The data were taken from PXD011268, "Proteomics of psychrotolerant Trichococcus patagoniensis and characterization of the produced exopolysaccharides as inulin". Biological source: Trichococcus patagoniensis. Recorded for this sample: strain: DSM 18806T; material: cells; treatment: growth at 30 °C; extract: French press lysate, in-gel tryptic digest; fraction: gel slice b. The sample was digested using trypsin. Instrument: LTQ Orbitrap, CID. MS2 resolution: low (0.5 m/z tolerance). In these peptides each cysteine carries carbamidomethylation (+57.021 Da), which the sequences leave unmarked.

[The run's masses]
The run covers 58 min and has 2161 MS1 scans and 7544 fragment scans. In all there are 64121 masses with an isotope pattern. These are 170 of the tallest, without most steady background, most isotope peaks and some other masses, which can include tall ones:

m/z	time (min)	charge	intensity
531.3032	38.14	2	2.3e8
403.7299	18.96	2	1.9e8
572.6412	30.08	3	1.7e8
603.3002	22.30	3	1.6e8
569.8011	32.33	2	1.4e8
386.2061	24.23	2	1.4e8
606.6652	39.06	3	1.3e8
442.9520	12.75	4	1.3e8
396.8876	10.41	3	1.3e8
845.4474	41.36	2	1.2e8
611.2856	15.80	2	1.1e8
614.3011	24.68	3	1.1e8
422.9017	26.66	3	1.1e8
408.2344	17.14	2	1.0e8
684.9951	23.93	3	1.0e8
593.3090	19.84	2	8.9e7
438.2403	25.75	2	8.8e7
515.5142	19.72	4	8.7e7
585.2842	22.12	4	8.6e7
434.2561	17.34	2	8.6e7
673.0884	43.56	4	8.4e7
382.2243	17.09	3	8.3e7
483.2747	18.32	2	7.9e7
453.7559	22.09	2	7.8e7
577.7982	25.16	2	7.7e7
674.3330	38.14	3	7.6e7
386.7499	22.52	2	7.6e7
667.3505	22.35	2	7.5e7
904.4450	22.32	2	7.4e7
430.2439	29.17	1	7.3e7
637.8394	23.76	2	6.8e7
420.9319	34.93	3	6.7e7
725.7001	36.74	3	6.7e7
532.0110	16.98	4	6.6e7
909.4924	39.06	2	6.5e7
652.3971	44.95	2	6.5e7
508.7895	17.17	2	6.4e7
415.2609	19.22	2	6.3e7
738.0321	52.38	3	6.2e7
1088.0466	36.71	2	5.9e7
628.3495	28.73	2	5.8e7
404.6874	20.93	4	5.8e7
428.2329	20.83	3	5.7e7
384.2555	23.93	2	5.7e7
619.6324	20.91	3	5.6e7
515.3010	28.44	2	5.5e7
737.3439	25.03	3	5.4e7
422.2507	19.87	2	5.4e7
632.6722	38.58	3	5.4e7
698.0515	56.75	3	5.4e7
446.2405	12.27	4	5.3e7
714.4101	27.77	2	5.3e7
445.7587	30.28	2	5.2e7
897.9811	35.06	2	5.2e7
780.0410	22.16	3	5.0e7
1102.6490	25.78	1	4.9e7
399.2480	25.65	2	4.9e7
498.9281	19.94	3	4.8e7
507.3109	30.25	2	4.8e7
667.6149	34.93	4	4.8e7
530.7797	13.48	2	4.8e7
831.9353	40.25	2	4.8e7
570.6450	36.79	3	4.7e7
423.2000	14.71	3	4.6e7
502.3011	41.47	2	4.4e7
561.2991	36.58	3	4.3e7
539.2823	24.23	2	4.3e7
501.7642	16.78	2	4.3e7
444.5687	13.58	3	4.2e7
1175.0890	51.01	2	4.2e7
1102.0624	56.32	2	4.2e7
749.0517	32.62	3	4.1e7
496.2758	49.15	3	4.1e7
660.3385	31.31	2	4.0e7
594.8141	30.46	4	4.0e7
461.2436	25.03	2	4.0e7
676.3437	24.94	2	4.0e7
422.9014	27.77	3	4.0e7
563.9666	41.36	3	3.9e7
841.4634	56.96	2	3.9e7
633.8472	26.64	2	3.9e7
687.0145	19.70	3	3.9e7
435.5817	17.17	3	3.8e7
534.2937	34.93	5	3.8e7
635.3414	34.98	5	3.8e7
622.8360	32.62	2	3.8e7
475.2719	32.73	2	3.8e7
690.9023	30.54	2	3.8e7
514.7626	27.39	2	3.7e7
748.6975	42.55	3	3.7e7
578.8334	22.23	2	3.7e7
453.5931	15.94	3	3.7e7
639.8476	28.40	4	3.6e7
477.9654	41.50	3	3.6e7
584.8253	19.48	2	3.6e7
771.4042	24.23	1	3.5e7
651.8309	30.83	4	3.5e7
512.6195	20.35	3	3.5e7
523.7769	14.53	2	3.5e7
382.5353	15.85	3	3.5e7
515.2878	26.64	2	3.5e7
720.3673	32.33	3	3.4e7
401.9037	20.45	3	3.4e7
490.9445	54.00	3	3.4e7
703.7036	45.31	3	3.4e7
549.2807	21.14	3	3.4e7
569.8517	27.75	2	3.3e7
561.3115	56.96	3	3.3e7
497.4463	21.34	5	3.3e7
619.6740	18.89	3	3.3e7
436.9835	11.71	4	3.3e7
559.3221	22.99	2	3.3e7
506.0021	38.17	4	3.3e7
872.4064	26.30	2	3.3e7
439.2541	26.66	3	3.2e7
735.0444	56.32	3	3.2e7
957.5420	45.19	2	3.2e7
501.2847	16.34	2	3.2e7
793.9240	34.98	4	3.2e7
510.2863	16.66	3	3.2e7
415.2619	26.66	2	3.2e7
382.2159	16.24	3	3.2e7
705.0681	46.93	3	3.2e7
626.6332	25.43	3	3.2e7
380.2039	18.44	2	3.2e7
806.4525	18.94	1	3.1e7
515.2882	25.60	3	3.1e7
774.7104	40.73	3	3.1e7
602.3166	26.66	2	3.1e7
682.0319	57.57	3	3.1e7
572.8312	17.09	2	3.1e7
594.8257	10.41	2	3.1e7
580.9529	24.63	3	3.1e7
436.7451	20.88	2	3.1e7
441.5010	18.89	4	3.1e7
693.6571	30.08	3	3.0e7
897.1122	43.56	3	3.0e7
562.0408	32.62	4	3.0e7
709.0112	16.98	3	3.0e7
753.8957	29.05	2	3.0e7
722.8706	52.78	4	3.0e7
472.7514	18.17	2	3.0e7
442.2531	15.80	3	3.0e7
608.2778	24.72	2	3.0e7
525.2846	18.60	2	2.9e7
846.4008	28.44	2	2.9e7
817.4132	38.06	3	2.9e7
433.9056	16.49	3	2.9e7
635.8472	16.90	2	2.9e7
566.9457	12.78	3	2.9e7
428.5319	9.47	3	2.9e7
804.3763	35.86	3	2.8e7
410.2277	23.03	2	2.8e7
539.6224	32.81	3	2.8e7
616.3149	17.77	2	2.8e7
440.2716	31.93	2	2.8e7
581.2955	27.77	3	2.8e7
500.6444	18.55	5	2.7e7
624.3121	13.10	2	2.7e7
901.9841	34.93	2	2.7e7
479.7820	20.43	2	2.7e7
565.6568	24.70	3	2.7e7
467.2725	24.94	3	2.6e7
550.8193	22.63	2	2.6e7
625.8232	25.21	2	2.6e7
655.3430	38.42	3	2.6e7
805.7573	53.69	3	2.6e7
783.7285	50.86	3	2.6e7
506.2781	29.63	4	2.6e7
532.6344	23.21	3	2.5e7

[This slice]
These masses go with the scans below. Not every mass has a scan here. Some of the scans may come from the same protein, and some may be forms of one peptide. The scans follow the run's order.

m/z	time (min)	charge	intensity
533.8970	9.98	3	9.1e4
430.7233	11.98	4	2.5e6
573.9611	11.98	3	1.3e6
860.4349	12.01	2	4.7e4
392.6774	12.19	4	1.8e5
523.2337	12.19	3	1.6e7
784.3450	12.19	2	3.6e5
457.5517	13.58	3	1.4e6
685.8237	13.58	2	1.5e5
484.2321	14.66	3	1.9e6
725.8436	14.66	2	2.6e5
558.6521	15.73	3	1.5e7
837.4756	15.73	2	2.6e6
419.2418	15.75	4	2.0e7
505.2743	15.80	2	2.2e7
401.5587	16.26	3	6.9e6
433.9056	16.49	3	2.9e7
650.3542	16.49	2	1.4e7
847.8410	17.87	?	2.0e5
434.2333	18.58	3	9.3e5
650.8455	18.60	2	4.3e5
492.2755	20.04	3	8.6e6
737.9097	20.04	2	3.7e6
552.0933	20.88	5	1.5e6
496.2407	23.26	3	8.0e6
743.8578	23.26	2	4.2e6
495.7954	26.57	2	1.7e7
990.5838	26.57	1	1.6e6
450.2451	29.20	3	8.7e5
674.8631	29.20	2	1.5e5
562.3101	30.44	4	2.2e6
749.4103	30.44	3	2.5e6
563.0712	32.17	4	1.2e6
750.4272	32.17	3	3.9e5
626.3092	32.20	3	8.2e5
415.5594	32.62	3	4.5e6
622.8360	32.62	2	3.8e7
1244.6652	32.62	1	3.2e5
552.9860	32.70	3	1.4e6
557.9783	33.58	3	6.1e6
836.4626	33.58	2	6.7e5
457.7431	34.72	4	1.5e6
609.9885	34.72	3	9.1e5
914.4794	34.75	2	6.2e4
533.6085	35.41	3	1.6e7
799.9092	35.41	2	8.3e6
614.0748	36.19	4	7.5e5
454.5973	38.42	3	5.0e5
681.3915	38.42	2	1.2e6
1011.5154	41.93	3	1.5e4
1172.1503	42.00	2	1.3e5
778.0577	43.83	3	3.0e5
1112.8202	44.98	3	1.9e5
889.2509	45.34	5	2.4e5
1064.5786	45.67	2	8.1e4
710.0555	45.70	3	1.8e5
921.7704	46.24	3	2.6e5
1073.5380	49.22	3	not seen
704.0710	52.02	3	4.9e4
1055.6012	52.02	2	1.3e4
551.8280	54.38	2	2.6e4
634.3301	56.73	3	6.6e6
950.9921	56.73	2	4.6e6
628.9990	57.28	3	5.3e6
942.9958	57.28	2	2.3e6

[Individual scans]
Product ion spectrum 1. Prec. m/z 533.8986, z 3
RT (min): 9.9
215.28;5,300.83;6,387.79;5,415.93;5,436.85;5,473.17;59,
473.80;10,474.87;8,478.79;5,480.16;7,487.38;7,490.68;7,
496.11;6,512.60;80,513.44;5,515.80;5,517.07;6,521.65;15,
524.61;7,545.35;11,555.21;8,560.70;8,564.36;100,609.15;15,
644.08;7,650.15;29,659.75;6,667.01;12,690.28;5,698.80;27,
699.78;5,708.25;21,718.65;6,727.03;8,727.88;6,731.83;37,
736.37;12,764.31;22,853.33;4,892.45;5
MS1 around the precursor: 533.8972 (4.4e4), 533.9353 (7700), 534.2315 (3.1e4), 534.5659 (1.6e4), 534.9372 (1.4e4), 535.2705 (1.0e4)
Suggested sequence: HM[Dioxidation]GDAGYKVEM[Oxidation]EGK - 90%
Source protein: Chaperone protein DnaK (dnaK, A0A2T5ILN3)
Fragment assignments: 473.17 (b4), 480.16 (y4), 496.11 (b9^2), 560.70 (b10^2), 564.36 (y10^2), 609.15 (y5), 650.15 (y12^2), 698.80 (b12^2), 708.25 (y6), 731.83 (y13^2), 764.31 (b7), 892.45 (b8)

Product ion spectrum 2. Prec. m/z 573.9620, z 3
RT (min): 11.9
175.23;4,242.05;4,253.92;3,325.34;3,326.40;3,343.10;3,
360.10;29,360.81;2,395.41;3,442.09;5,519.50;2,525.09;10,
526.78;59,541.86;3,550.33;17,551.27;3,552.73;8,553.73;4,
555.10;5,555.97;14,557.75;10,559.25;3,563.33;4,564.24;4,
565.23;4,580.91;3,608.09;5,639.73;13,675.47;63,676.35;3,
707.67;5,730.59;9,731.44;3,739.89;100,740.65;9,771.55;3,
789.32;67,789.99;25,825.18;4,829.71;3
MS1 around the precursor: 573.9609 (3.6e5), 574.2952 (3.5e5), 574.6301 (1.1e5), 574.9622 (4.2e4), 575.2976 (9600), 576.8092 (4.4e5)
Suggested sequence: AAVEANDLEQM[Oxidation]KTKR - 99%
Source protein: Chaperone protein DnaK (dnaK, A0A2T5ILN3)
Fragment assignments: 242.05 (b3), 442.09 (b5), 525.09 (y8^2), 526.78 (y13^3), 550.33 (y14^3), 555.97 (b6), 639.73 (y10^2), 675.47 (y11^2), 739.89 (y12^2), 789.32 (y13^2)

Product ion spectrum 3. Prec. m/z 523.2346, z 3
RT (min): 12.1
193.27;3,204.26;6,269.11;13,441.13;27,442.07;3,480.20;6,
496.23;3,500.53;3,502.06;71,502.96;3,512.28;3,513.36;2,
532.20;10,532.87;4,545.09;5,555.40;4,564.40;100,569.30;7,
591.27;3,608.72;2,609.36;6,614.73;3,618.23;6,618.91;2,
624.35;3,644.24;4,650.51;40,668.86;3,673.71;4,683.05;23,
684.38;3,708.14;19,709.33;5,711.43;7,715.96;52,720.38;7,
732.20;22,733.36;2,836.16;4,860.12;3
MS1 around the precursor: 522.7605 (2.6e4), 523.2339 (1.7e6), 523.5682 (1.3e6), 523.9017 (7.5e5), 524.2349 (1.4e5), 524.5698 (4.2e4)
Against scan 1, this peptide measures about 31.99 Da lighter. Recurring here: scan 1's y6, y10^2 and y12^2. Shifted by that mass, divided by the ion's charge: scan 1's b4 to 441.13, b7 to 732.20, b12^2 to 683.05, y13^2 to 715.96.
Suggested sequence: HMGDAGYKVEM[Oxidation]EGK - 99%
Source protein: Chaperone protein DnaK (dnaK, A0A2T5ILN3)
Fragment assignments: 204.26 (y2), 269.11 (b2), 441.13 (b4), 442.07 (b4 isotope), 512.28 (b5), 564.40 (y10^2), 569.30 (b6), 591.27 (y5-18), 618.23 (b11^2), 650.51 (y12^2), 683.05 (b12^2), 708.14 (y6), 709.33 (y6 isotope), 711.43 (b13^2), 715.96 (y13^2), 732.20 (b7), 733.36 (b7 isotope)

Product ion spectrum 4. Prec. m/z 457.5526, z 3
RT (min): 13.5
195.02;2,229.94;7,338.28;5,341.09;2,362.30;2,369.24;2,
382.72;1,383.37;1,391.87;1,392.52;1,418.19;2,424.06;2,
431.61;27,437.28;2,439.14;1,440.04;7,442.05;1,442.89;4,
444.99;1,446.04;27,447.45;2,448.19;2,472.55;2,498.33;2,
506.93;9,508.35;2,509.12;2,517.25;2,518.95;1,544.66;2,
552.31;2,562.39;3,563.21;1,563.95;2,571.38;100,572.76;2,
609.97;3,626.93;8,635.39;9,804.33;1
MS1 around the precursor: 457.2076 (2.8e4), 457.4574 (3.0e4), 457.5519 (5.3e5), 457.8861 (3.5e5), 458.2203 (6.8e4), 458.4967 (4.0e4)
Suggested sequence: TQEQFRNEYR - 99%
Source protein: Chromosomal replication initiator protein DnaA (dnaA, A0A2T5IIL0)
Fragment assignments: 229.94 (b2), 338.28 (y2), 341.09 (b3-18), 369.24 (y5^2), 424.06 (y9^3), 442.89 (y6^2), 506.93 (y7^2), 508.35 (b8-18^2), 517.25 (b8^2), 562.39 (y8-18^2), 571.38 (y8^2), 635.39 (y9^2)

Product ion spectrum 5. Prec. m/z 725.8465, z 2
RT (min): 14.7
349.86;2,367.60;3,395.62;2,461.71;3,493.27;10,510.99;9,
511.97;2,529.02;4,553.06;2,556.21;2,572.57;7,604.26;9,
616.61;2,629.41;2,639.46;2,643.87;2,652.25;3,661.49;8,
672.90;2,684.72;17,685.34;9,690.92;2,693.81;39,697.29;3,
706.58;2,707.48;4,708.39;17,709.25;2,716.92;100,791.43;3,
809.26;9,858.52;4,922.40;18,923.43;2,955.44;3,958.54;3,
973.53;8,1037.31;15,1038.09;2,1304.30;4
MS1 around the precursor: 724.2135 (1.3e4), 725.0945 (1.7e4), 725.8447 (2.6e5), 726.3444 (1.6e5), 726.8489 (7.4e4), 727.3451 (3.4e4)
Suggested sequence: ENGIDLSNDKM[Oxidation]AK - 99%
Source protein: Chaperone protein DnaK (dnaK, A0A2T5ILN3)
Fragment assignments: 461.71 (y8^2), 493.27 (y4), 510.99 (b5-18), 529.02 (b5), 604.26 (y11^2), 652.25 (y12-18^2), 661.49 (y12^2), 716.92 (precursor-18^2), 791.43 (y7-18), 809.26 (y7), 922.40 (y8), 923.43 (y8 isotope), 958.54 (b9), 1037.31 (y9)

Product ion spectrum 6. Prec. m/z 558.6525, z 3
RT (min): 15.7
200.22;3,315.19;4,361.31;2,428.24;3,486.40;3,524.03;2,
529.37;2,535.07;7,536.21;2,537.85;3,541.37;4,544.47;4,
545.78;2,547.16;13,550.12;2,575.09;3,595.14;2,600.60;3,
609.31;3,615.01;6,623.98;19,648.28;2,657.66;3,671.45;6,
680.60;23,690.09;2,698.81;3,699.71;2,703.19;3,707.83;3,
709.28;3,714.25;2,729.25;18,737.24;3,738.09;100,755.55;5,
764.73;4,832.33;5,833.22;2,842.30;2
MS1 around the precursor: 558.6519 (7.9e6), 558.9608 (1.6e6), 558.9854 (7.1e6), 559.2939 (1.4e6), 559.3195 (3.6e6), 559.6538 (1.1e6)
Suggested sequence: AKDLGTQKEQTITIK - 99%
Source protein: Chaperone protein DnaK (dnaK, A0A2T5ILN3)
Fragment assignments: 428.24 (b4), 595.14 (y10^2), 600.60 (b11^2), 623.98 (y11^2), 680.60 (y12^2), 703.19 (y6), 707.83 (b13^2), 714.25 (b7), 729.25 (y13-17^2 or y13-18^2), 738.09 (y13^2), 832.33 (y7), 833.22 (y7 isotope), 842.30 (b8)

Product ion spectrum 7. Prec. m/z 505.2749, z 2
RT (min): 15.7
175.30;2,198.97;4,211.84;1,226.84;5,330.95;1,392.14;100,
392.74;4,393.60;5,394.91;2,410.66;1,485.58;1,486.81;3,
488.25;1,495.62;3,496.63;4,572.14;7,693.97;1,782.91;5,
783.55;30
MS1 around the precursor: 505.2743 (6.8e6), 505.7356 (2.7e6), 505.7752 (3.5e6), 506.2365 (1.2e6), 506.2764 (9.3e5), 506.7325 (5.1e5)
Suggested sequence: IIPNPEGNR - 65%
Source protein: Chaperone protein DnaK (dnaK, A0A2T5ILN3), if the peptide is right
Fragment assignments: 198.97 (a2), 226.84 (b2), 392.14 (y7^2), 572.14 (y5), 783.55 (y7)

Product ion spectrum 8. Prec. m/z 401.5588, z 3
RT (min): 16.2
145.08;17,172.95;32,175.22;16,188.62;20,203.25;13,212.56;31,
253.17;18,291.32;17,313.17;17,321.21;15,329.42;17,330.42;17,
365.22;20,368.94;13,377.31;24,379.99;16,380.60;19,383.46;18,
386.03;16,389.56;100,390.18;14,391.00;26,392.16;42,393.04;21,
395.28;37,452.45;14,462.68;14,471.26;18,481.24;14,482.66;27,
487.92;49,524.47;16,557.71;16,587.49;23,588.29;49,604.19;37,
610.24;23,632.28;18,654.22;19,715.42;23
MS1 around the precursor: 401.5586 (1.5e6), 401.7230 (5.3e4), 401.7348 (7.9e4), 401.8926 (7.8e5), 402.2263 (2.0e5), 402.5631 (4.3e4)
Suggested sequence: VKYPQIDPSR - 25%
Source protein: Poly(3-hydroxybutyrate) depolymerase (C8U37_1342, A0A2T5I7T5), if the peptide is right
Fragment assignments: 175.22 (y1), 365.22 (b6^2), 391.00 (b3), 471.26 (b8^2 or b4-17), 487.92 (y8^2 or b4), 715.42 (y6)

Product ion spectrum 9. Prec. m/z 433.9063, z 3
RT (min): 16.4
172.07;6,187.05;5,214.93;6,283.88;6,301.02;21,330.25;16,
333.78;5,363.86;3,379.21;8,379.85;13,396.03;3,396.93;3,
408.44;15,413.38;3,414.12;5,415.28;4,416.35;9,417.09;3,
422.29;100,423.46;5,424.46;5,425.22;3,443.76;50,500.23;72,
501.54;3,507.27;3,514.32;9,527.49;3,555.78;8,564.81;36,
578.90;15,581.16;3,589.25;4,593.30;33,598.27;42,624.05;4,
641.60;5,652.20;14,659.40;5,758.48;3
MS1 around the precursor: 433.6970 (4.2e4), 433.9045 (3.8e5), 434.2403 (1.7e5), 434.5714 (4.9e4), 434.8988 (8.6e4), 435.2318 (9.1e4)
Suggested sequence: NGEIQVGEVAKR - 99%
Source protein: Chaperone protein DnaK (dnaK, A0A2T5ILN3)
Fragment assignments: 172.07 (b2), 301.02 (b3), 330.25 (y6^2), 379.85 (y7^2), 443.76 (y8^2), 500.23 (y9^2), 514.32 (a5), 555.78 (y10-18^2), 564.81 (y10^2), 593.30 (y11^2), 659.40 (y6), 758.48 (y7)

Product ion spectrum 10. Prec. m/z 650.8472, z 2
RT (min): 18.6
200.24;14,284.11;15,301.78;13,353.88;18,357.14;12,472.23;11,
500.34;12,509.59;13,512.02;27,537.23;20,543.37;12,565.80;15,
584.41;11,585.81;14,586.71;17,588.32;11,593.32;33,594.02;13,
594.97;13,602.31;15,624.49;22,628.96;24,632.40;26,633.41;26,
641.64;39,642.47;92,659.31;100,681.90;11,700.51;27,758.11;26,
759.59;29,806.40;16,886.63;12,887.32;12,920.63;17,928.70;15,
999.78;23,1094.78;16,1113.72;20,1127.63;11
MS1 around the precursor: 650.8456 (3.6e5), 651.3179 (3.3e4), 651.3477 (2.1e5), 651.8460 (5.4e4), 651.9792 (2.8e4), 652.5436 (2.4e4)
Compared with scan 9, the neutral mass is about 0.98 Da heavier. Recurring here: that scan's y6, y9^2 and y11^2.
Suggested sequence: N[Deamidated]GEIQVGEVAKR - 98%
Source protein: Chaperone protein DnaK (dnaK, A0A2T5ILN3)
Fragment assignments: 284.11 (b3-18), 357.14 (y3-17), 500.34 (y9^2), 543.37 (b5), 584.41 (y11-18^2 or y5-18), 593.32 (y11^2), 602.31 (y5), 641.64 (precursor-18^2), 659.31 (y6), 886.63 (y8), 999.78 (y9)

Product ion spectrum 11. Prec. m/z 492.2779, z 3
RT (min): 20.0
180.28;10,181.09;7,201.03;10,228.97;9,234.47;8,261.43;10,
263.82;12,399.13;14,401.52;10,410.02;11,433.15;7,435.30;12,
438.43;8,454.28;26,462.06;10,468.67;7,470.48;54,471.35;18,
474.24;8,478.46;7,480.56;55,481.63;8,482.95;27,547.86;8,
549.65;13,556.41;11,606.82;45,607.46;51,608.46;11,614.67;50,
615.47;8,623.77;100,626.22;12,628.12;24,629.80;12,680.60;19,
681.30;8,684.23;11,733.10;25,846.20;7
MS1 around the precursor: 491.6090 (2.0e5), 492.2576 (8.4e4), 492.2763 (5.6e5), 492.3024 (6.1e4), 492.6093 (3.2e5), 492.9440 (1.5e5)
Against scan 6, the neutral mass is about 199.12 Da lighter. Shared peaks include scan 6's y11^2 and y12^2. Moved by the same mass: scan 6's b4 to 228.97 (b2 here).
Suggested sequence: DLGTQKEQTITIK - 95%
Source protein: Chaperone protein DnaK (dnaK, A0A2T5ILN3)
Fragment assignments: 201.03 (a2), 228.97 (b2), 454.28 (y12^3), 474.24 (y4), 480.56 (y8^2), 623.77 (y11^2), 680.60 (y12^2)

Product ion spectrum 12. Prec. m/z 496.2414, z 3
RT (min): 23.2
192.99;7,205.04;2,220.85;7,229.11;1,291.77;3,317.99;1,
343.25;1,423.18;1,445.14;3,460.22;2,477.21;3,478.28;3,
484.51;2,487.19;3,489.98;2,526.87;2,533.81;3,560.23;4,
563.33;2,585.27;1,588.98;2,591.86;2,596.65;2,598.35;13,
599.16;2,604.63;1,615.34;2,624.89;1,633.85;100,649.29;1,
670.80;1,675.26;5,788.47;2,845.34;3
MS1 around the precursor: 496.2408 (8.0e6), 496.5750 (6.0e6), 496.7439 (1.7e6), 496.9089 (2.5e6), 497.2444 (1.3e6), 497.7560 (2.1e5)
Suggested sequence: GYAEDYLGEKVDK - 99%
Source protein: Chaperone protein DnaK (dnaK, A0A2T5ILN3)
Fragment assignments: 192.99 (a2), 220.85 (b2), 477.21 (y12^3), 533.81 (y9^2), 598.35 (y10^2), 633.85 (y11^2), 675.26 (y6), 788.47 (y7)

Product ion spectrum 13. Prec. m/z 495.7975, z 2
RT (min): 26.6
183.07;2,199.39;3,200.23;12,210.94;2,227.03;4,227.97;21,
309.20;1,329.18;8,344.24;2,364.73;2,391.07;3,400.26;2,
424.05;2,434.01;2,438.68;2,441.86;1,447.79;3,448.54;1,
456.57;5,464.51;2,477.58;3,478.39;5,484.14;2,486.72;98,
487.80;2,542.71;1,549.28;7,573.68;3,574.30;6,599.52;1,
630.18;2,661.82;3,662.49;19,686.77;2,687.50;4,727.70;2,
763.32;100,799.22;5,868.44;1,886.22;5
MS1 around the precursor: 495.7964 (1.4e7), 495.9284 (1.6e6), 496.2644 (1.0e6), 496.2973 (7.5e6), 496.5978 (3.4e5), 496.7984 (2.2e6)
Suggested sequence: NLTLTSTLK - 99%
Source protein: Nucleoside-binding protein (C8U37_10728, A0A2T5ILG2)
Fragment assignments: 200.23 (a2), 227.97 (b2), 329.18 (b3), 486.72 (precursor-18^2), 549.28 (y5), 662.49 (y6), 763.32 (y7)

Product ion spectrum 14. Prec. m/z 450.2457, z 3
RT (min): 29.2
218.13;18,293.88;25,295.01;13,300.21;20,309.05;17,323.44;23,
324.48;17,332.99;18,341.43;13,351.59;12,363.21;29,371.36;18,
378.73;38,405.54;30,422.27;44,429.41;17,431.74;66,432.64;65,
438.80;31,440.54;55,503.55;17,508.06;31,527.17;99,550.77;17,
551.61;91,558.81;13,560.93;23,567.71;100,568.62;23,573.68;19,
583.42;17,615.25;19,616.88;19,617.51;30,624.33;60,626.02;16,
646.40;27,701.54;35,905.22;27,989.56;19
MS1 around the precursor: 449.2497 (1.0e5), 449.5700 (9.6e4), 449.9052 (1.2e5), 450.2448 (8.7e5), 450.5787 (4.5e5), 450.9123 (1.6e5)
Suggested sequence: VIKTFGYEDFK with an M+2 precursor - 99%
Source protein: Carboxynorspermidine decarboxylase (C8U37_12523, A0A2T5IAW6)
Fragment assignments: 293.88 (y2), 351.59 (y5^2), 405.54 (b7^2), 503.55 (y8^2), 527.17 (b9^2), 558.81 (y9-18^2), 567.71 (y9^2), 615.25 (y10-18^2), 624.33 (y10^2), 646.40 (b6), 905.22 (y7)

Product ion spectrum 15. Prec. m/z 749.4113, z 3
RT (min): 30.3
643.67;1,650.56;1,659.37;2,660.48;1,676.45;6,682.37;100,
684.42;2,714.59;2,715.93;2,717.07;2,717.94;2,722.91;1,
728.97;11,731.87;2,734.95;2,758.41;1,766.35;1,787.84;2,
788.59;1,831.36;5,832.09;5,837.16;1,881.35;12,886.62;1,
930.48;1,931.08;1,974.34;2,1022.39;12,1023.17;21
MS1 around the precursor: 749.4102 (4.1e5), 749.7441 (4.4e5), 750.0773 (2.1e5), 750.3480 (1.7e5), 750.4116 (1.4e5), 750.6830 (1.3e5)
Suggested sequence: TTPSVVSFKNGEIQVGEVAKR - 99%
Source protein: Chaperone protein DnaK (dnaK, A0A2T5ILN3)
Fragment assignments: 659.37 (y6), 660.48 (y6 isotope), 682.37 (y19^3), 714.59 (y13^2), 715.93 (y20^3), 831.36 (y15^2), 881.35 (y16^2), 974.34 (y18^2), 1022.39 (y19^2)

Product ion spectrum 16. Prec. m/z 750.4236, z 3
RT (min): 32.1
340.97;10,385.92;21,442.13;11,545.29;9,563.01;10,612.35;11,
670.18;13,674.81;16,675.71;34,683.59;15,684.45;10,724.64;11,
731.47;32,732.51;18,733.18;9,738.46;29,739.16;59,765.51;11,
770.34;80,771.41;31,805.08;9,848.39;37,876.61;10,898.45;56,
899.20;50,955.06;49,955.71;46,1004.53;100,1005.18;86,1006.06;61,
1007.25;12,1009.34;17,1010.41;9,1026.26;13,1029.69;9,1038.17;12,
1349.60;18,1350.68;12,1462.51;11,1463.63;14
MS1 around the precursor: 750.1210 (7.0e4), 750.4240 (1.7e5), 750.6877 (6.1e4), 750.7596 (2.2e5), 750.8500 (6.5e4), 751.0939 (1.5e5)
Suggested sequence: QIVLTSDRLPNEIPKLQER - 99%
Source protein: Chromosomal replication initiator protein DnaA (dnaA, A0A2T5IIL0)
Fragment assignments: 385.92 (y6^2), 442.13 (y7^2), 545.29 (y4), 612.35 (y10^2), 670.18 (y17^3), 674.81 (b12-18^2), 731.47 (b13-18^2), 770.34 (y6), 771.41 (y6 isotope), 848.39 (y14^2), 898.45 (y15^2), 955.06 (y16^2), 1004.53 (y17^2), 1038.17 (b18^2)

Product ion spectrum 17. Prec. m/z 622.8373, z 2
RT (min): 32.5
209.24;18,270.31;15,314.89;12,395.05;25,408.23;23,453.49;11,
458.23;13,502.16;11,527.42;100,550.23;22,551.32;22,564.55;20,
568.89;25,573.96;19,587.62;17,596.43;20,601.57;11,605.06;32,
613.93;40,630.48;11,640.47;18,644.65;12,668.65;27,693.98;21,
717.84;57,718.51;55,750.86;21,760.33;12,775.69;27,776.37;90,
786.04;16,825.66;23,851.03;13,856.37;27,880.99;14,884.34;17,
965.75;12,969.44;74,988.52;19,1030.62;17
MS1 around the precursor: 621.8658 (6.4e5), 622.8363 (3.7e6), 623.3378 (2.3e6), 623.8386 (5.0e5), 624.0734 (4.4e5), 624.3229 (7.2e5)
Suggested sequence: FQLTDIPSAPR - 90%
Source protein: Chaperone protein DnaK (dnaK, A0A2T5ILN3)
Fragment assignments: 527.42 (y5), 605.06 (b5), 613.93 (precursor-18^2), 640.47 (y6), 718.51 (b6), 856.37 (y8), 884.34 (b8-18), 969.44 (y9)

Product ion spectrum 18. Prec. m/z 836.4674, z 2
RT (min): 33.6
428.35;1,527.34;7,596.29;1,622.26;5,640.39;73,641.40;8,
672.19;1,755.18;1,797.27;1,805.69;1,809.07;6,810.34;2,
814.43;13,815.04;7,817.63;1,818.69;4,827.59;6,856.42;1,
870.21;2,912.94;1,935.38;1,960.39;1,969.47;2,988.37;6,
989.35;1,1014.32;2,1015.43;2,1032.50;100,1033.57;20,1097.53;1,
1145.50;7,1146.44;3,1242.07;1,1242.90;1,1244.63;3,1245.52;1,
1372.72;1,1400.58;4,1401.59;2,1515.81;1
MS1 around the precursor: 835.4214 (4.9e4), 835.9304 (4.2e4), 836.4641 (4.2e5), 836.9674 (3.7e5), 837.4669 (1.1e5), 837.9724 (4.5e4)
Against scan 17, this peptide measures about 427.26 Da heavier. Recurring here: scan 17's y5 and y6. Moved by the same mass: that scan's b5 to 1032.50 (b9 here), b6 to 1145.50 (b10 here).
Suggested sequence: TLGRFQLTDIPSAPR - 99%
Source protein: Chaperone protein DnaK (dnaK, A0A2T5ILN3)
Fragment assignments: 527.34 (y5), 622.26 (y6-18), 640.39 (y6), 641.40 (y6 isotope), 827.59 (precursor-18^2), 1014.32 (b9-18), 1032.50 (b9), 1033.57 (b9 isotope), 1145.50 (b10), 1146.44 (b10 isotope), 1244.63 (y11), 1245.52 (y11 isotope)

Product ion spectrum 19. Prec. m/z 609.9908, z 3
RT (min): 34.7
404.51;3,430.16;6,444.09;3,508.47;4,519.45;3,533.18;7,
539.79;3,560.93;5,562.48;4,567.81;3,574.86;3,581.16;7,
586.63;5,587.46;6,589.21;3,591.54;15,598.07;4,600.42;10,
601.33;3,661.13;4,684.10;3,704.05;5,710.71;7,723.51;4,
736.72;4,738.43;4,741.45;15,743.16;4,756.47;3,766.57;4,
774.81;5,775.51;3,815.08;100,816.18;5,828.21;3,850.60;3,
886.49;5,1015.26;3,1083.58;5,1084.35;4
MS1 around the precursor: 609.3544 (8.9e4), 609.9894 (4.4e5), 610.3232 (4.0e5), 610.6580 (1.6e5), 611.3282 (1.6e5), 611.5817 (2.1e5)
Suggested sequence: AKFDEITYDLVERTK - 99%
Source protein: Chaperone protein DnaK (dnaK, A0A2T5ILN3)
Fragment assignments: 591.54 (b5), 741.45 (y12^2), 815.08 (y13^2), 1083.58 (b9)

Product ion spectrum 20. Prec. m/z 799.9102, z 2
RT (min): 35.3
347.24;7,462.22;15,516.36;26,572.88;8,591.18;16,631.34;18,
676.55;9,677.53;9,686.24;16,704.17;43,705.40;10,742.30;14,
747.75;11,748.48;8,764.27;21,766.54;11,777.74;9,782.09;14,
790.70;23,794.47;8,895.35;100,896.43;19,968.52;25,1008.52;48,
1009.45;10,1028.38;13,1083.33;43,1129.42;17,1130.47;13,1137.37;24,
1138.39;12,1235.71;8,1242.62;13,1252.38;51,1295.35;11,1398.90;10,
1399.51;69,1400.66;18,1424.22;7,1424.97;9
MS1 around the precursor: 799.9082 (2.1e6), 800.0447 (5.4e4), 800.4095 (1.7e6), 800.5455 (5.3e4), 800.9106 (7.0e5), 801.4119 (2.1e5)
Suggested sequence: AKFDEITYDLVER - 99%
Source protein: Chaperone protein DnaK (dnaK, A0A2T5ILN3)
Fragment assignments: 347.24 (b3), 462.22 (b4), 516.36 (y4), 572.88 (b5-18), 591.18 (b5), 631.34 (y5), 686.24 (b6-18), 704.17 (b6), 764.27 (y12^2), 790.70 (precursor-18^2), 794.47 (y6), 895.35 (y7), 896.43 (y7 isotope), 968.52 (b8), 1008.52 (y8), 1009.45 (y8 isotope), 1083.33 (b9), 1137.37 (y9), 1138.39 (y9 isotope), 1235.71 (y10-17), 1252.38 (y10), 1295.35 (b11), 1399.51 (y11), 1400.66 (y11 isotope)

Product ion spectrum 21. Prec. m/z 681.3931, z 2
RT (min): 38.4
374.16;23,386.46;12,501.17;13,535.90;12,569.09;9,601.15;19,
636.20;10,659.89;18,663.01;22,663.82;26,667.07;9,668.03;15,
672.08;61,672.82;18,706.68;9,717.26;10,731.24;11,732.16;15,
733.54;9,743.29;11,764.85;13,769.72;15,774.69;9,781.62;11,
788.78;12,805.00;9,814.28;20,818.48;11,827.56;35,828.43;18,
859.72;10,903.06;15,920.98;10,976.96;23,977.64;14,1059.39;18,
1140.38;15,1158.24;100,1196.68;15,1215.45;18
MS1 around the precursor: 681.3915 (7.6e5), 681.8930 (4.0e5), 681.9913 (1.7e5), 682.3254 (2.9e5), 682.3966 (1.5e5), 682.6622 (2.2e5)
Suggested sequence: ALSIYAIQQAVGK - 99%
Source protein: Chromosomal replication initiator protein DnaA (dnaA, A0A2T5IIL0)
Fragment assignments: 374.16 (y4), 601.15 (b6-18), 672.08 (precursor-18^2), 732.16 (b7), 743.29 (y7), 814.28 (y8), 1059.39 (b10), 1140.38 (b11-18), 1158.24 (b11), 1215.45 (b12)

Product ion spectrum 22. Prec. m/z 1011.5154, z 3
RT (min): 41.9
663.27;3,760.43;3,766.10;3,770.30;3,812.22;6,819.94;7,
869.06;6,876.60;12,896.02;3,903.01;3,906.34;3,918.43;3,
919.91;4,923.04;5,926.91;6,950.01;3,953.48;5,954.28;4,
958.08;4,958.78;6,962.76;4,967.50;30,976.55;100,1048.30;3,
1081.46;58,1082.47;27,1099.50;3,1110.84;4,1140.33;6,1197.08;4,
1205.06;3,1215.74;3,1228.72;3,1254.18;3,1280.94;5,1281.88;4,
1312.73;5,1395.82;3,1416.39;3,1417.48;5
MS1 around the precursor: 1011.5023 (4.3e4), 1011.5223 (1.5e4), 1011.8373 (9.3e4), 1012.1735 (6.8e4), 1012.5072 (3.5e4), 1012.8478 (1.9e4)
Suggested sequence: GYAEDYLGEKVDKAVITVPAYFNDAQR - 90%
Source protein: Chaperone protein DnaK (dnaK, A0A2T5ILN3)
Fragment assignments: 770.30 (b14^2), 812.22 (b7), 819.94 (b15^2), 876.60 (b16^2), 926.91 (b17^2), 967.50 (b18-18^2 or y8-17), 976.55 (b18^2), 1081.46 (y9), 1215.74 (b22^2)

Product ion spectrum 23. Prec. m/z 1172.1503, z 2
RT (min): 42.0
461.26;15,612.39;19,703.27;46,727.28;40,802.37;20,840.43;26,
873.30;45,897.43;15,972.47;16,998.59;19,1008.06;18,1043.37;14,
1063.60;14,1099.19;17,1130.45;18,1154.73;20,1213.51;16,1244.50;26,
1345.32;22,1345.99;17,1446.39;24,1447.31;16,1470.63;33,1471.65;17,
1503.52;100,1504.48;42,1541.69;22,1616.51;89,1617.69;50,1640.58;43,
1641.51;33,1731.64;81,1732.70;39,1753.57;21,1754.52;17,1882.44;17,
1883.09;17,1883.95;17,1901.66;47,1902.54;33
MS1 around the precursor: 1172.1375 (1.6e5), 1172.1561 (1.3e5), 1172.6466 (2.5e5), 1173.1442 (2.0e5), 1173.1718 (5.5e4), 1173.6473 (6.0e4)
Suggested sequence: SKIIGIDLGTTNSAVAVLEGGEAK - 99%
Source protein: Chaperone protein DnaK (dnaK, A0A2T5ILN3)
Fragment assignments: 461.26 (y5), 612.39 (b6), 703.27 (y7), 727.28 (b7), 802.37 (y8), 840.43 (b8), 873.30 (y9), 897.43 (b9), 972.47 (y10), 998.59 (b10), 1008.06 (y21^2), 1043.37 (y11), 1063.60 (b22^2), 1099.19 (b23^2 or b11), 1130.45 (y12), 1213.51 (b12), 1244.50 (y13), 1345.32 (y14), 1446.39 (y15), 1447.31 (y15 isotope), 1470.63 (b15), 1471.65 (b15 isotope), 1503.52 (y16), 1504.48 (y16 isotope), 1541.69 (b16), 1616.51 (y17), 1617.69 (y17 isotope), 1640.58 (b17), 1641.51 (b17 isotope), 1731.64 (y18), 1732.70 (y18 isotope), 1883.09 (b19), 1883.95 (b19 isotope), 1901.66 (y20), 1902.54 (y20 isotope)

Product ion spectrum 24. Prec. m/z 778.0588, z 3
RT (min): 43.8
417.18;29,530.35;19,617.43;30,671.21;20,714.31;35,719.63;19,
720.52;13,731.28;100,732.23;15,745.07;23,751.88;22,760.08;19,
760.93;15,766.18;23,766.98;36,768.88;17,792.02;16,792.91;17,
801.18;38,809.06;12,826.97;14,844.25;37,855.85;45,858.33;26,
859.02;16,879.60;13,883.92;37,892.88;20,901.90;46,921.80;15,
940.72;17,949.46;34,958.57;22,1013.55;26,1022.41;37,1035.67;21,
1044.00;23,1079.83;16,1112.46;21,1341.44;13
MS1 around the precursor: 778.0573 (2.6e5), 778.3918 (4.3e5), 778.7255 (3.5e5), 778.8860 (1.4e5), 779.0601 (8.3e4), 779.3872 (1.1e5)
Suggested sequence: VKYVSSETFANDFINSIQNR - 99%
Source protein: Chromosomal replication initiator protein DnaA (dnaA, A0A2T5IIL0)
Fragment assignments: 417.18 (y3), 530.35 (y4), 617.43 (y5), 671.21 (b12^2), 714.31 (y6-17), 719.63 (y12^2), 731.28 (y6), 732.23 (y6 isotope), 745.07 (b13^2 or y19^3), 801.18 (b14^2), 844.25 (y7), 858.33 (b15^2), 892.88 (b16-18^2), 901.90 (b16^2), 921.80 (y16^2), 949.46 (b17-18^2), 958.57 (b17^2), 1013.55 (b18-18^2 or a9), 1022.41 (b18^2), 1044.00 (y18-18^2), 1079.83 (b19^2), 1112.46 (b10), 1341.44 (b12)

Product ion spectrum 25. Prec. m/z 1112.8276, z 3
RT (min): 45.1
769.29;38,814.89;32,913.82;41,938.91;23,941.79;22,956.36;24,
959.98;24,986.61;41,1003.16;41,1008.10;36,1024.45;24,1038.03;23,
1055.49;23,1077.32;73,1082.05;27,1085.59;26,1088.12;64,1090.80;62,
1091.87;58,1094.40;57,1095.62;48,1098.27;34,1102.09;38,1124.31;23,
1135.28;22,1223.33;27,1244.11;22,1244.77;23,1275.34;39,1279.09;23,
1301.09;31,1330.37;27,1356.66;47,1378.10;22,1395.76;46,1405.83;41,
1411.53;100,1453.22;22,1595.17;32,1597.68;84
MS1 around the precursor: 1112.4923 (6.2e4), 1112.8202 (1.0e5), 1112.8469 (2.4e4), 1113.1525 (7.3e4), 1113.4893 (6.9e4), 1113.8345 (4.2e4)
Suggested sequence: no confident match

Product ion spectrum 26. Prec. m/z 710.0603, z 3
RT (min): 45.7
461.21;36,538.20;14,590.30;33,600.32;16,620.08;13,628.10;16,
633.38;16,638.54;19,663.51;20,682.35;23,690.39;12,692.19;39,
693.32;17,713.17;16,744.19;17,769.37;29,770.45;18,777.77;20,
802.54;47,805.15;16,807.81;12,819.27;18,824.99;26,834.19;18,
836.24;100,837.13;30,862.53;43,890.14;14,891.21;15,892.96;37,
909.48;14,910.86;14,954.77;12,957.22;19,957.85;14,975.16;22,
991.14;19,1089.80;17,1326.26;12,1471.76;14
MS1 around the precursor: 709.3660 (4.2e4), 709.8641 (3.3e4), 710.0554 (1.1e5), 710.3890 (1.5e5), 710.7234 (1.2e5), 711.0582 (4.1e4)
Against scan 23, the neutral mass is about 215.13 Da lighter. Recurring here: scan 23's y5 and y8. Moved by the same mass: scan 23's b9 to 682.35 (b7 here).
Suggested sequence: IIGIDLGTTNSAVAVLEGGEAK - 60%
Source protein: Chaperone protein DnaK (dnaK, A0A2T5ILN3), if the peptide is right
Fragment assignments: 461.21 (y5), 590.30 (y6), 682.35 (b7), 802.54 (y8)

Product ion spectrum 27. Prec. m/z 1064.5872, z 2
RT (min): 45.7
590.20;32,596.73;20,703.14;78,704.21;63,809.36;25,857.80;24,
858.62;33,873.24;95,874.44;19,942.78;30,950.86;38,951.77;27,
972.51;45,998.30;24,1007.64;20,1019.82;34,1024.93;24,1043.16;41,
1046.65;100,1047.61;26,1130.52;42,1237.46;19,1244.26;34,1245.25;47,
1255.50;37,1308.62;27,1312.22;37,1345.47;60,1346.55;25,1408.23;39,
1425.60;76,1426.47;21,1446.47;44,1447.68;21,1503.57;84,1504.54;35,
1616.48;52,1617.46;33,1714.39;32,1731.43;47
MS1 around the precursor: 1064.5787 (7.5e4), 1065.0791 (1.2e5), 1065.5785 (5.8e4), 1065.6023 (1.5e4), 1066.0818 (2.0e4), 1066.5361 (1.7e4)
Compared with scan 23, the neutral mass is about 215.13 Da lighter. The peaks in common include that scan's y12, y13, y14, y15, y16, y17, y18 and y21^2. Moved by the same mass: scan 23's b12 to 998.30 (b10 here), b15 to 1255.50 (b13 here), b17 to 1425.60 (b15 here).
Suggested sequence: IIGIDLGTTNSAVAVLEGGEAK - 99%
Source protein: Chaperone protein DnaK (dnaK, A0A2T5ILN3)
Fragment assignments: 590.20 (y6), 703.14 (y7), 809.36 (y17^2), 873.24 (y9), 874.44 (y9 isotope), 972.51 (y10), 998.30 (b10), 1007.64 (y21^2), 1043.16 (y11), 1130.52 (y12), 1237.46 (b13-18), 1244.26 (y13), 1255.50 (b13), 1308.62 (b14-18), 1345.47 (y14), 1346.55 (y14 isotope), 1425.60 (b15), 1426.47 (b15 isotope), 1446.47 (y15), 1503.57 (y16), 1504.54 (y16 isotope), 1616.48 (y17), 1617.46 (y17 isotope), 1731.43 (y18)

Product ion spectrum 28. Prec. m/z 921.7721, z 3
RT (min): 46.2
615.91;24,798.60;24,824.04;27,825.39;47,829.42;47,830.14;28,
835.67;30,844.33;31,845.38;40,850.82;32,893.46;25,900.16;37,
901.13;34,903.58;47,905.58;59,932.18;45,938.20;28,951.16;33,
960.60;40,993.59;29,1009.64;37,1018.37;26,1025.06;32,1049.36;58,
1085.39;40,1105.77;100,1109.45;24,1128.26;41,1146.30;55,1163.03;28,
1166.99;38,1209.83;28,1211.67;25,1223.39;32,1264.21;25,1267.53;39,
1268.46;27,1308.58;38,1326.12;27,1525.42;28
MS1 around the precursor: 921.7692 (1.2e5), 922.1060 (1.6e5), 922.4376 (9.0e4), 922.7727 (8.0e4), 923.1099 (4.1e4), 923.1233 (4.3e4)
Suggested sequence: AAAMYASGIDVIYQAAGDSGNGVFSEAK - 60%
Source protein: Nucleoside-binding protein (C8U37_10728, A0A2T5ILG2), if the peptide is right
Fragment assignments: 1049.36 (y21^2)

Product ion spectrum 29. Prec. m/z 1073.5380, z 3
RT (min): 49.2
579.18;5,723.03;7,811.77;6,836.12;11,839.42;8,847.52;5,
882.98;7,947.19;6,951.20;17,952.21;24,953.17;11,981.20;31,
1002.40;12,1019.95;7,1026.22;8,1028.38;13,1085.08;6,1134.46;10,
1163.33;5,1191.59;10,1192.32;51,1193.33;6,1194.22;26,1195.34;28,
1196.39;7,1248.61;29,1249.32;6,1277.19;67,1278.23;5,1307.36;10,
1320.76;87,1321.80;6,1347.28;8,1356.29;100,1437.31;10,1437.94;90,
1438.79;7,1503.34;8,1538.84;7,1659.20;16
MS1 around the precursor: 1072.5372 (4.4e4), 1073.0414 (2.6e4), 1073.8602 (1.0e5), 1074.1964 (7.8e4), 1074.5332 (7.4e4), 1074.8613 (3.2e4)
Suggested sequence: AAAMYASGIDVIYQAAGDSGNGVFSEAKDIVK - 99%
Source protein: Nucleoside-binding protein (C8U37_10728, A0A2T5ILG2)
Fragment assignments: 579.18 (b6), 723.03 (b8), 811.77 (y16^2), 836.12 (b9), 847.52 (y17^2), 882.98 (y18^2), 951.20 (b10), 1002.40 (y29^3), 1026.22 (y30^3), 1028.38 (y20^2), 1085.08 (y21^2), 1134.46 (y22^2), 1163.33 (b12), 1192.32 (y11 or y23^2), 1248.61 (y24^2), 1277.19 (y25^2), 1320.76 (y26^2), 1356.29 (y27^2), 1437.94 (y28^2), 1503.34 (y29^2), 1538.84 (y30^2)

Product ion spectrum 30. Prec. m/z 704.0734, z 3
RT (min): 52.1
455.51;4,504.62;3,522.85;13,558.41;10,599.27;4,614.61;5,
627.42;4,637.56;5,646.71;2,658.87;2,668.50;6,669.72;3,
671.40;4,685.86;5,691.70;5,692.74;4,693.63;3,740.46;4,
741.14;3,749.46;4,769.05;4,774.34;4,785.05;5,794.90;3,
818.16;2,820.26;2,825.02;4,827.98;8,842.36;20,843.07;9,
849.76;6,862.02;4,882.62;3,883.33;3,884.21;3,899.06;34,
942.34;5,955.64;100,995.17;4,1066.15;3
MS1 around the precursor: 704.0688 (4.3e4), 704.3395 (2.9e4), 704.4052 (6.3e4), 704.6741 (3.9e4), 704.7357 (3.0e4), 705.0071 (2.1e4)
Suggested sequence: SIIIDAVGLLAGGRGSNDLIR - 99%
Source protein: DNA repair protein RecN (C8U37_10989, A0A2T5IKI4)
Fragment assignments: 522.85 (y10^2), 558.41 (y11^2), 614.61 (y12^2), 769.05 (b8), 842.36 (y17^2), 899.06 (y18^2), 955.64 (y19^2), 995.17 (b10)

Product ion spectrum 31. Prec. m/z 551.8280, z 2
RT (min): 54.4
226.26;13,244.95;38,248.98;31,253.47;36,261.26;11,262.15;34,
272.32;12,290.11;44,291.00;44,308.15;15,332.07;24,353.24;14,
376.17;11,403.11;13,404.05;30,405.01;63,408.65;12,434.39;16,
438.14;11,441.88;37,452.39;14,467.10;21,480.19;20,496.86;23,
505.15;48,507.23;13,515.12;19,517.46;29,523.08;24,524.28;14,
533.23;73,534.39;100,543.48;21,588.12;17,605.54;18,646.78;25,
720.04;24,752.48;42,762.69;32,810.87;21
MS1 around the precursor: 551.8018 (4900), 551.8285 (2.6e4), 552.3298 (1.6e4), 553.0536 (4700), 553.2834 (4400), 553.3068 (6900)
Suggested sequence: none found

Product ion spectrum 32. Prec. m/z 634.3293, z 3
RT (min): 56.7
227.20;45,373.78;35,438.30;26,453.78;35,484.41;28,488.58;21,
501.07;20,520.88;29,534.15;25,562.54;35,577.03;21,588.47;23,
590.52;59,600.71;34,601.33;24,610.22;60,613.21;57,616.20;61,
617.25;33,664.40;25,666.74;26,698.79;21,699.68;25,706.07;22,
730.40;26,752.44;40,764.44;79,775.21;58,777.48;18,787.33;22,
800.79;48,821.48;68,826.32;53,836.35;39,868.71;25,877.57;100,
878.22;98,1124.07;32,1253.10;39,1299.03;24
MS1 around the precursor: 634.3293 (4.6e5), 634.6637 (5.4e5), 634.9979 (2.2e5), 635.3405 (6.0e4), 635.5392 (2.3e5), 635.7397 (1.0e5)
Suggested sequence: SYTPQEISAM[Oxidation]ILQYLK - 90%
Source protein: Chaperone protein DnaK (dnaK, A0A2T5ILN3)
Fragment assignments: 453.78 (b8^2), 534.15 (y4-17), 562.54 (b10^2), 577.03 (b5), 610.22 (b11-18^2), 664.40 (y5), 666.74 (b12-18^2), 706.07 (b6), 775.21 (y13^2), 777.48 (y6), 821.48 (b14^2), 826.32 (y14^2), 878.22 (b15^2)

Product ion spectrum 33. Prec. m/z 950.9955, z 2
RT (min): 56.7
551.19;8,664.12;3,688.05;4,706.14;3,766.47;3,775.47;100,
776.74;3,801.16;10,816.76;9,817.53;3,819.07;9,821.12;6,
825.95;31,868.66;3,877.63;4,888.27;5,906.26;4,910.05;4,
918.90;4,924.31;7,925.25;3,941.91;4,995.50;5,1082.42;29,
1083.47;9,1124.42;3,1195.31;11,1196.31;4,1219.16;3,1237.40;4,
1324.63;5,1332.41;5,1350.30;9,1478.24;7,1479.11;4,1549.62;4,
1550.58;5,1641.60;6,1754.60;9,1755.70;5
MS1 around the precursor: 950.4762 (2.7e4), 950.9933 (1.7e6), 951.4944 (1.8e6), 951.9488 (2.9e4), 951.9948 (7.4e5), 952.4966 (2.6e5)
Same neutral mass as scan 32, in a different charge state and at about the same time. The peaks in common include scan 32's b6, y5, y13^2 and y14^2.
Suggested sequence: SYTPQEISAM[Oxidation]ILQYLK - 99%
Source protein: Chaperone protein DnaK (dnaK, A0A2T5ILN3)
Fragment assignments: 551.19 (y4), 664.12 (y5), 688.05 (b6-18), 706.14 (b6), 775.47 (y13^2), 801.16 (b7-18), 816.76 (y14-18^2), 819.07 (b7), 825.95 (y14^2), 888.27 (b8-18), 906.26 (b8), 924.31 (y7), 925.25 (y7 isotope), 941.91 (precursor-18^2), 995.50 (y8), 1082.42 (y9), 1083.47 (y9 isotope), 1124.42 (b10), 1195.31 (y10), 1196.31 (y10 isotope), 1237.40 (b11), 1324.63 (y11), 1332.41 (b12-18), 1350.30 (b12), 1549.62 (y13), 1550.58 (y13 isotope), 1641.60 (b14), 1754.60 (b15), 1755.70 (b15 isotope)

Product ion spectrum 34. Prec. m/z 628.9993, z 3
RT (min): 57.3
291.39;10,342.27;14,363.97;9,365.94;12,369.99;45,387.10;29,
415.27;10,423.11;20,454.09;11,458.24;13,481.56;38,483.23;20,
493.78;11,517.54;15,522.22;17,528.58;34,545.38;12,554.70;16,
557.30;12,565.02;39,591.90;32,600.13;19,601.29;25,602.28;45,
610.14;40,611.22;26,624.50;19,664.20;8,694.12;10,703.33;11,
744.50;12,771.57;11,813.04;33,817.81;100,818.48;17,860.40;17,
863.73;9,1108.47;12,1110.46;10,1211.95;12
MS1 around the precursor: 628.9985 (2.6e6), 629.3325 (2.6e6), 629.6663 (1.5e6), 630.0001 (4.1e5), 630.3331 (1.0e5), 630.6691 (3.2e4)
Against scan 32, the neutral mass is about 15.99 Da lighter. Shared peaks include scan 32's b8^2 and y5. Shifted by that mass, divided by the ion's charge: scan 32's b10^2 to 554.70.
Suggested sequence: SYTPQEISAMILQYLK - 90%
Source protein: Chaperone protein DnaK (dnaK, A0A2T5ILN3)
Fragment assignments: 423.11 (y3), 454.09 (b8^2), 554.70 (b10^2), 602.28 (b11-18^2), 664.20 (y5), 817.81 (y14^2), 1108.47 (b10)

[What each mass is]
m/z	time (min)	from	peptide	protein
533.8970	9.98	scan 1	HM[Dioxidation]GDAGYKVEM[Oxidation]EGK	dnaK
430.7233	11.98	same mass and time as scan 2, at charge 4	AAVEANDLEQM[Oxidation]KTKR	dnaK
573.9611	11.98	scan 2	AAVEANDLEQM[Oxidation]KTKR	dnaK
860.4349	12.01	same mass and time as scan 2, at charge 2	AAVEANDLEQM[Oxidation]KTKR	dnaK
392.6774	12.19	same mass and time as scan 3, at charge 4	HMGDAGYKVEM[Oxidation]EGK	dnaK
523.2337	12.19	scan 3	HMGDAGYKVEM[Oxidation]EGK	dnaK
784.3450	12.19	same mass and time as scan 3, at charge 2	HMGDAGYKVEM[Oxidation]EGK	dnaK
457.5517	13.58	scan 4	TQEQFRNEYR	dnaA
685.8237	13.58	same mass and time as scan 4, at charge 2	TQEQFRNEYR	dnaA
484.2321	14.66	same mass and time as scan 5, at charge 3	ENGIDLSNDKM[Oxidation]AK	dnaK
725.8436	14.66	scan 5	ENGIDLSNDKM[Oxidation]AK	dnaK
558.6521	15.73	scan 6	AKDLGTQKEQTITIK	dnaK
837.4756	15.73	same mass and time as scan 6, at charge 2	AKDLGTQKEQTITIK	dnaK
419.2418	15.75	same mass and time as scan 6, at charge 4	AKDLGTQKEQTITIK	dnaK
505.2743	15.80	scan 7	IIPNPEGNR (uncertain)	dnaK, if the peptide is right
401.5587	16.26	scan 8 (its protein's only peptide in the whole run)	VKYPQIDPSR (only a guess)	Poly(3-hydroxybutyrate) depolymerase (A0A2T5I7T5), if the peptide is right (rests on one peptide)
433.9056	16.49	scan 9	NGEIQVGEVAKR	dnaK
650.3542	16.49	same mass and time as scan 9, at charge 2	NGEIQVGEVAKR	dnaK
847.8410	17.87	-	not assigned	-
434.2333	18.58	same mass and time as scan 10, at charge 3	N[Deamidated]GEIQVGEVAKR	dnaK
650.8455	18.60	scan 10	N[Deamidated]GEIQVGEVAKR	dnaK
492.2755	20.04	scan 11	DLGTQKEQTITIK	dnaK
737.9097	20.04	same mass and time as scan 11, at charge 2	DLGTQKEQTITIK	dnaK
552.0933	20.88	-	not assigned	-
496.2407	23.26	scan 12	GYAEDYLGEKVDK	dnaK
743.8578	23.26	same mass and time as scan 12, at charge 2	GYAEDYLGEKVDK	dnaK
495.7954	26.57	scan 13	NLTLTSTLK	Nucleoside-binding protein (A0A2T5ILG2)
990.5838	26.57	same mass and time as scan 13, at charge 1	NLTLTSTLK	Nucleoside-binding protein (A0A2T5ILG2)
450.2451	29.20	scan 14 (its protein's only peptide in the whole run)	VIKTFGYEDFK with an M+2 precursor	Carboxynorspermidine decarboxylase (A0A2T5IAW6) (rests on one peptide)
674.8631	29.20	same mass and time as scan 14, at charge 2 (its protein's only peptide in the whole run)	VIKTFGYEDFK with an M+2 precursor	Carboxynorspermidine decarboxylase (A0A2T5IAW6) (rests on one peptide)
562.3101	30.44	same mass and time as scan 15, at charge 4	TTPSVVSFKNGEIQVGEVAKR	dnaK
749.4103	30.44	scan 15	TTPSVVSFKNGEIQVGEVAKR	dnaK
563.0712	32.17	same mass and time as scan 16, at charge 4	QIVLTSDRLPNEIPKLQER	dnaA
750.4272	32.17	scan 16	QIVLTSDRLPNEIPKLQER	dnaA
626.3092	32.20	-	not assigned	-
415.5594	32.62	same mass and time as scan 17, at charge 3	FQLTDIPSAPR	dnaK
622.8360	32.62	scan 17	FQLTDIPSAPR	dnaK
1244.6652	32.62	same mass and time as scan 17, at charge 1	FQLTDIPSAPR	dnaK
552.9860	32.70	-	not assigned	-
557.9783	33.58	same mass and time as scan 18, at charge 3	TLGRFQLTDIPSAPR	dnaK
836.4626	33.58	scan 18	TLGRFQLTDIPSAPR	dnaK
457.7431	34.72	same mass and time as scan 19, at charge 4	AKFDEITYDLVERTK	dnaK
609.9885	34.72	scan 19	AKFDEITYDLVERTK	dnaK
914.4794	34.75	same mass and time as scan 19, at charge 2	AKFDEITYDLVERTK	dnaK
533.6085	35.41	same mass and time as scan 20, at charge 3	AKFDEITYDLVER	dnaK
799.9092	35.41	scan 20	AKFDEITYDLVER	dnaK
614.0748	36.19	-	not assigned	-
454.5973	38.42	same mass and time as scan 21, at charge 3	ALSIYAIQQAVGK	dnaA
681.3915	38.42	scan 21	ALSIYAIQQAVGK	dnaA
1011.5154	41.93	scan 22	GYAEDYLGEKVDKAVITVPAYFNDAQR	dnaK
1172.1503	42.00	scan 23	SKIIGIDLGTTNSAVAVLEGGEAK	dnaK
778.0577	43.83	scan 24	VKYVSSETFANDFINSIQNR	dnaA
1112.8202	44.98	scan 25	not assigned	-
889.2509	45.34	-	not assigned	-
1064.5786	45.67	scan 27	IIGIDLGTTNSAVAVLEGGEAK	dnaK
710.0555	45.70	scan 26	IIGIDLGTTNSAVAVLEGGEAK (uncertain)	dnaK, if the peptide is right
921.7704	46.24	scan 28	AAAMYASGIDVIYQAAGDSGNGVFSEAK (uncertain)	Nucleoside-binding protein (A0A2T5ILG2), if the peptide is right
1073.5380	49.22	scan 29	AAAMYASGIDVIYQAAGDSGNGVFSEAKDIVK	Nucleoside-binding protein (A0A2T5ILG2)
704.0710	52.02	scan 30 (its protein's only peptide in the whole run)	SIIIDAVGLLAGGRGSNDLIR	DNA repair protein RecN (A0A2T5IKI4) (rests on one peptide)
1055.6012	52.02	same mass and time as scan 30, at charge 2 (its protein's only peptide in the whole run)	SIIIDAVGLLAGGRGSNDLIR	DNA repair protein RecN (A0A2T5IKI4) (rests on one peptide)
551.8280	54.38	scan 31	not assigned	-
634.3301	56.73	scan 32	SYTPQEISAM[Oxidation]ILQYLK	dnaK
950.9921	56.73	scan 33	SYTPQEISAM[Oxidation]ILQYLK	dnaK
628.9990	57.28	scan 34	SYTPQEISAMILQYLK	dnaK
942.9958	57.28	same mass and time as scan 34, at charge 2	SYTPQEISAMILQYLK	dnaK

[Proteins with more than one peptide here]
- Scans 1, 2, 3, 5, 6, 9, 10, 11, 12, 15, 17, 18, 19, 20, 22, 23, 27, 32, 33 and 34: 16 peptides of Chaperone protein DnaK (dnaK, A0A2T5ILN3). These scans cover residues 2-25, 35-55, 70-126, 218-230, 274-288, 424-438, 459-473 and 545-559 of its 606 residues. Scans 7 and 26 may belong here too.
- Scans 4, 16, 21 and 24: 4 peptides of Chromosomal replication initiator protein DnaA (dnaA, A0A2T5IIL0). These scans cover residues 173-202, 238-256 and 349-361 of its 443 residues.
- Scans 13 and 29: 2 peptides of Nucleoside-binding protein (C8U37_10728, A0A2T5ILG2). These scans cover residues 219-250 and 281-289 of its 357 residues. Scan 28 may belong here too.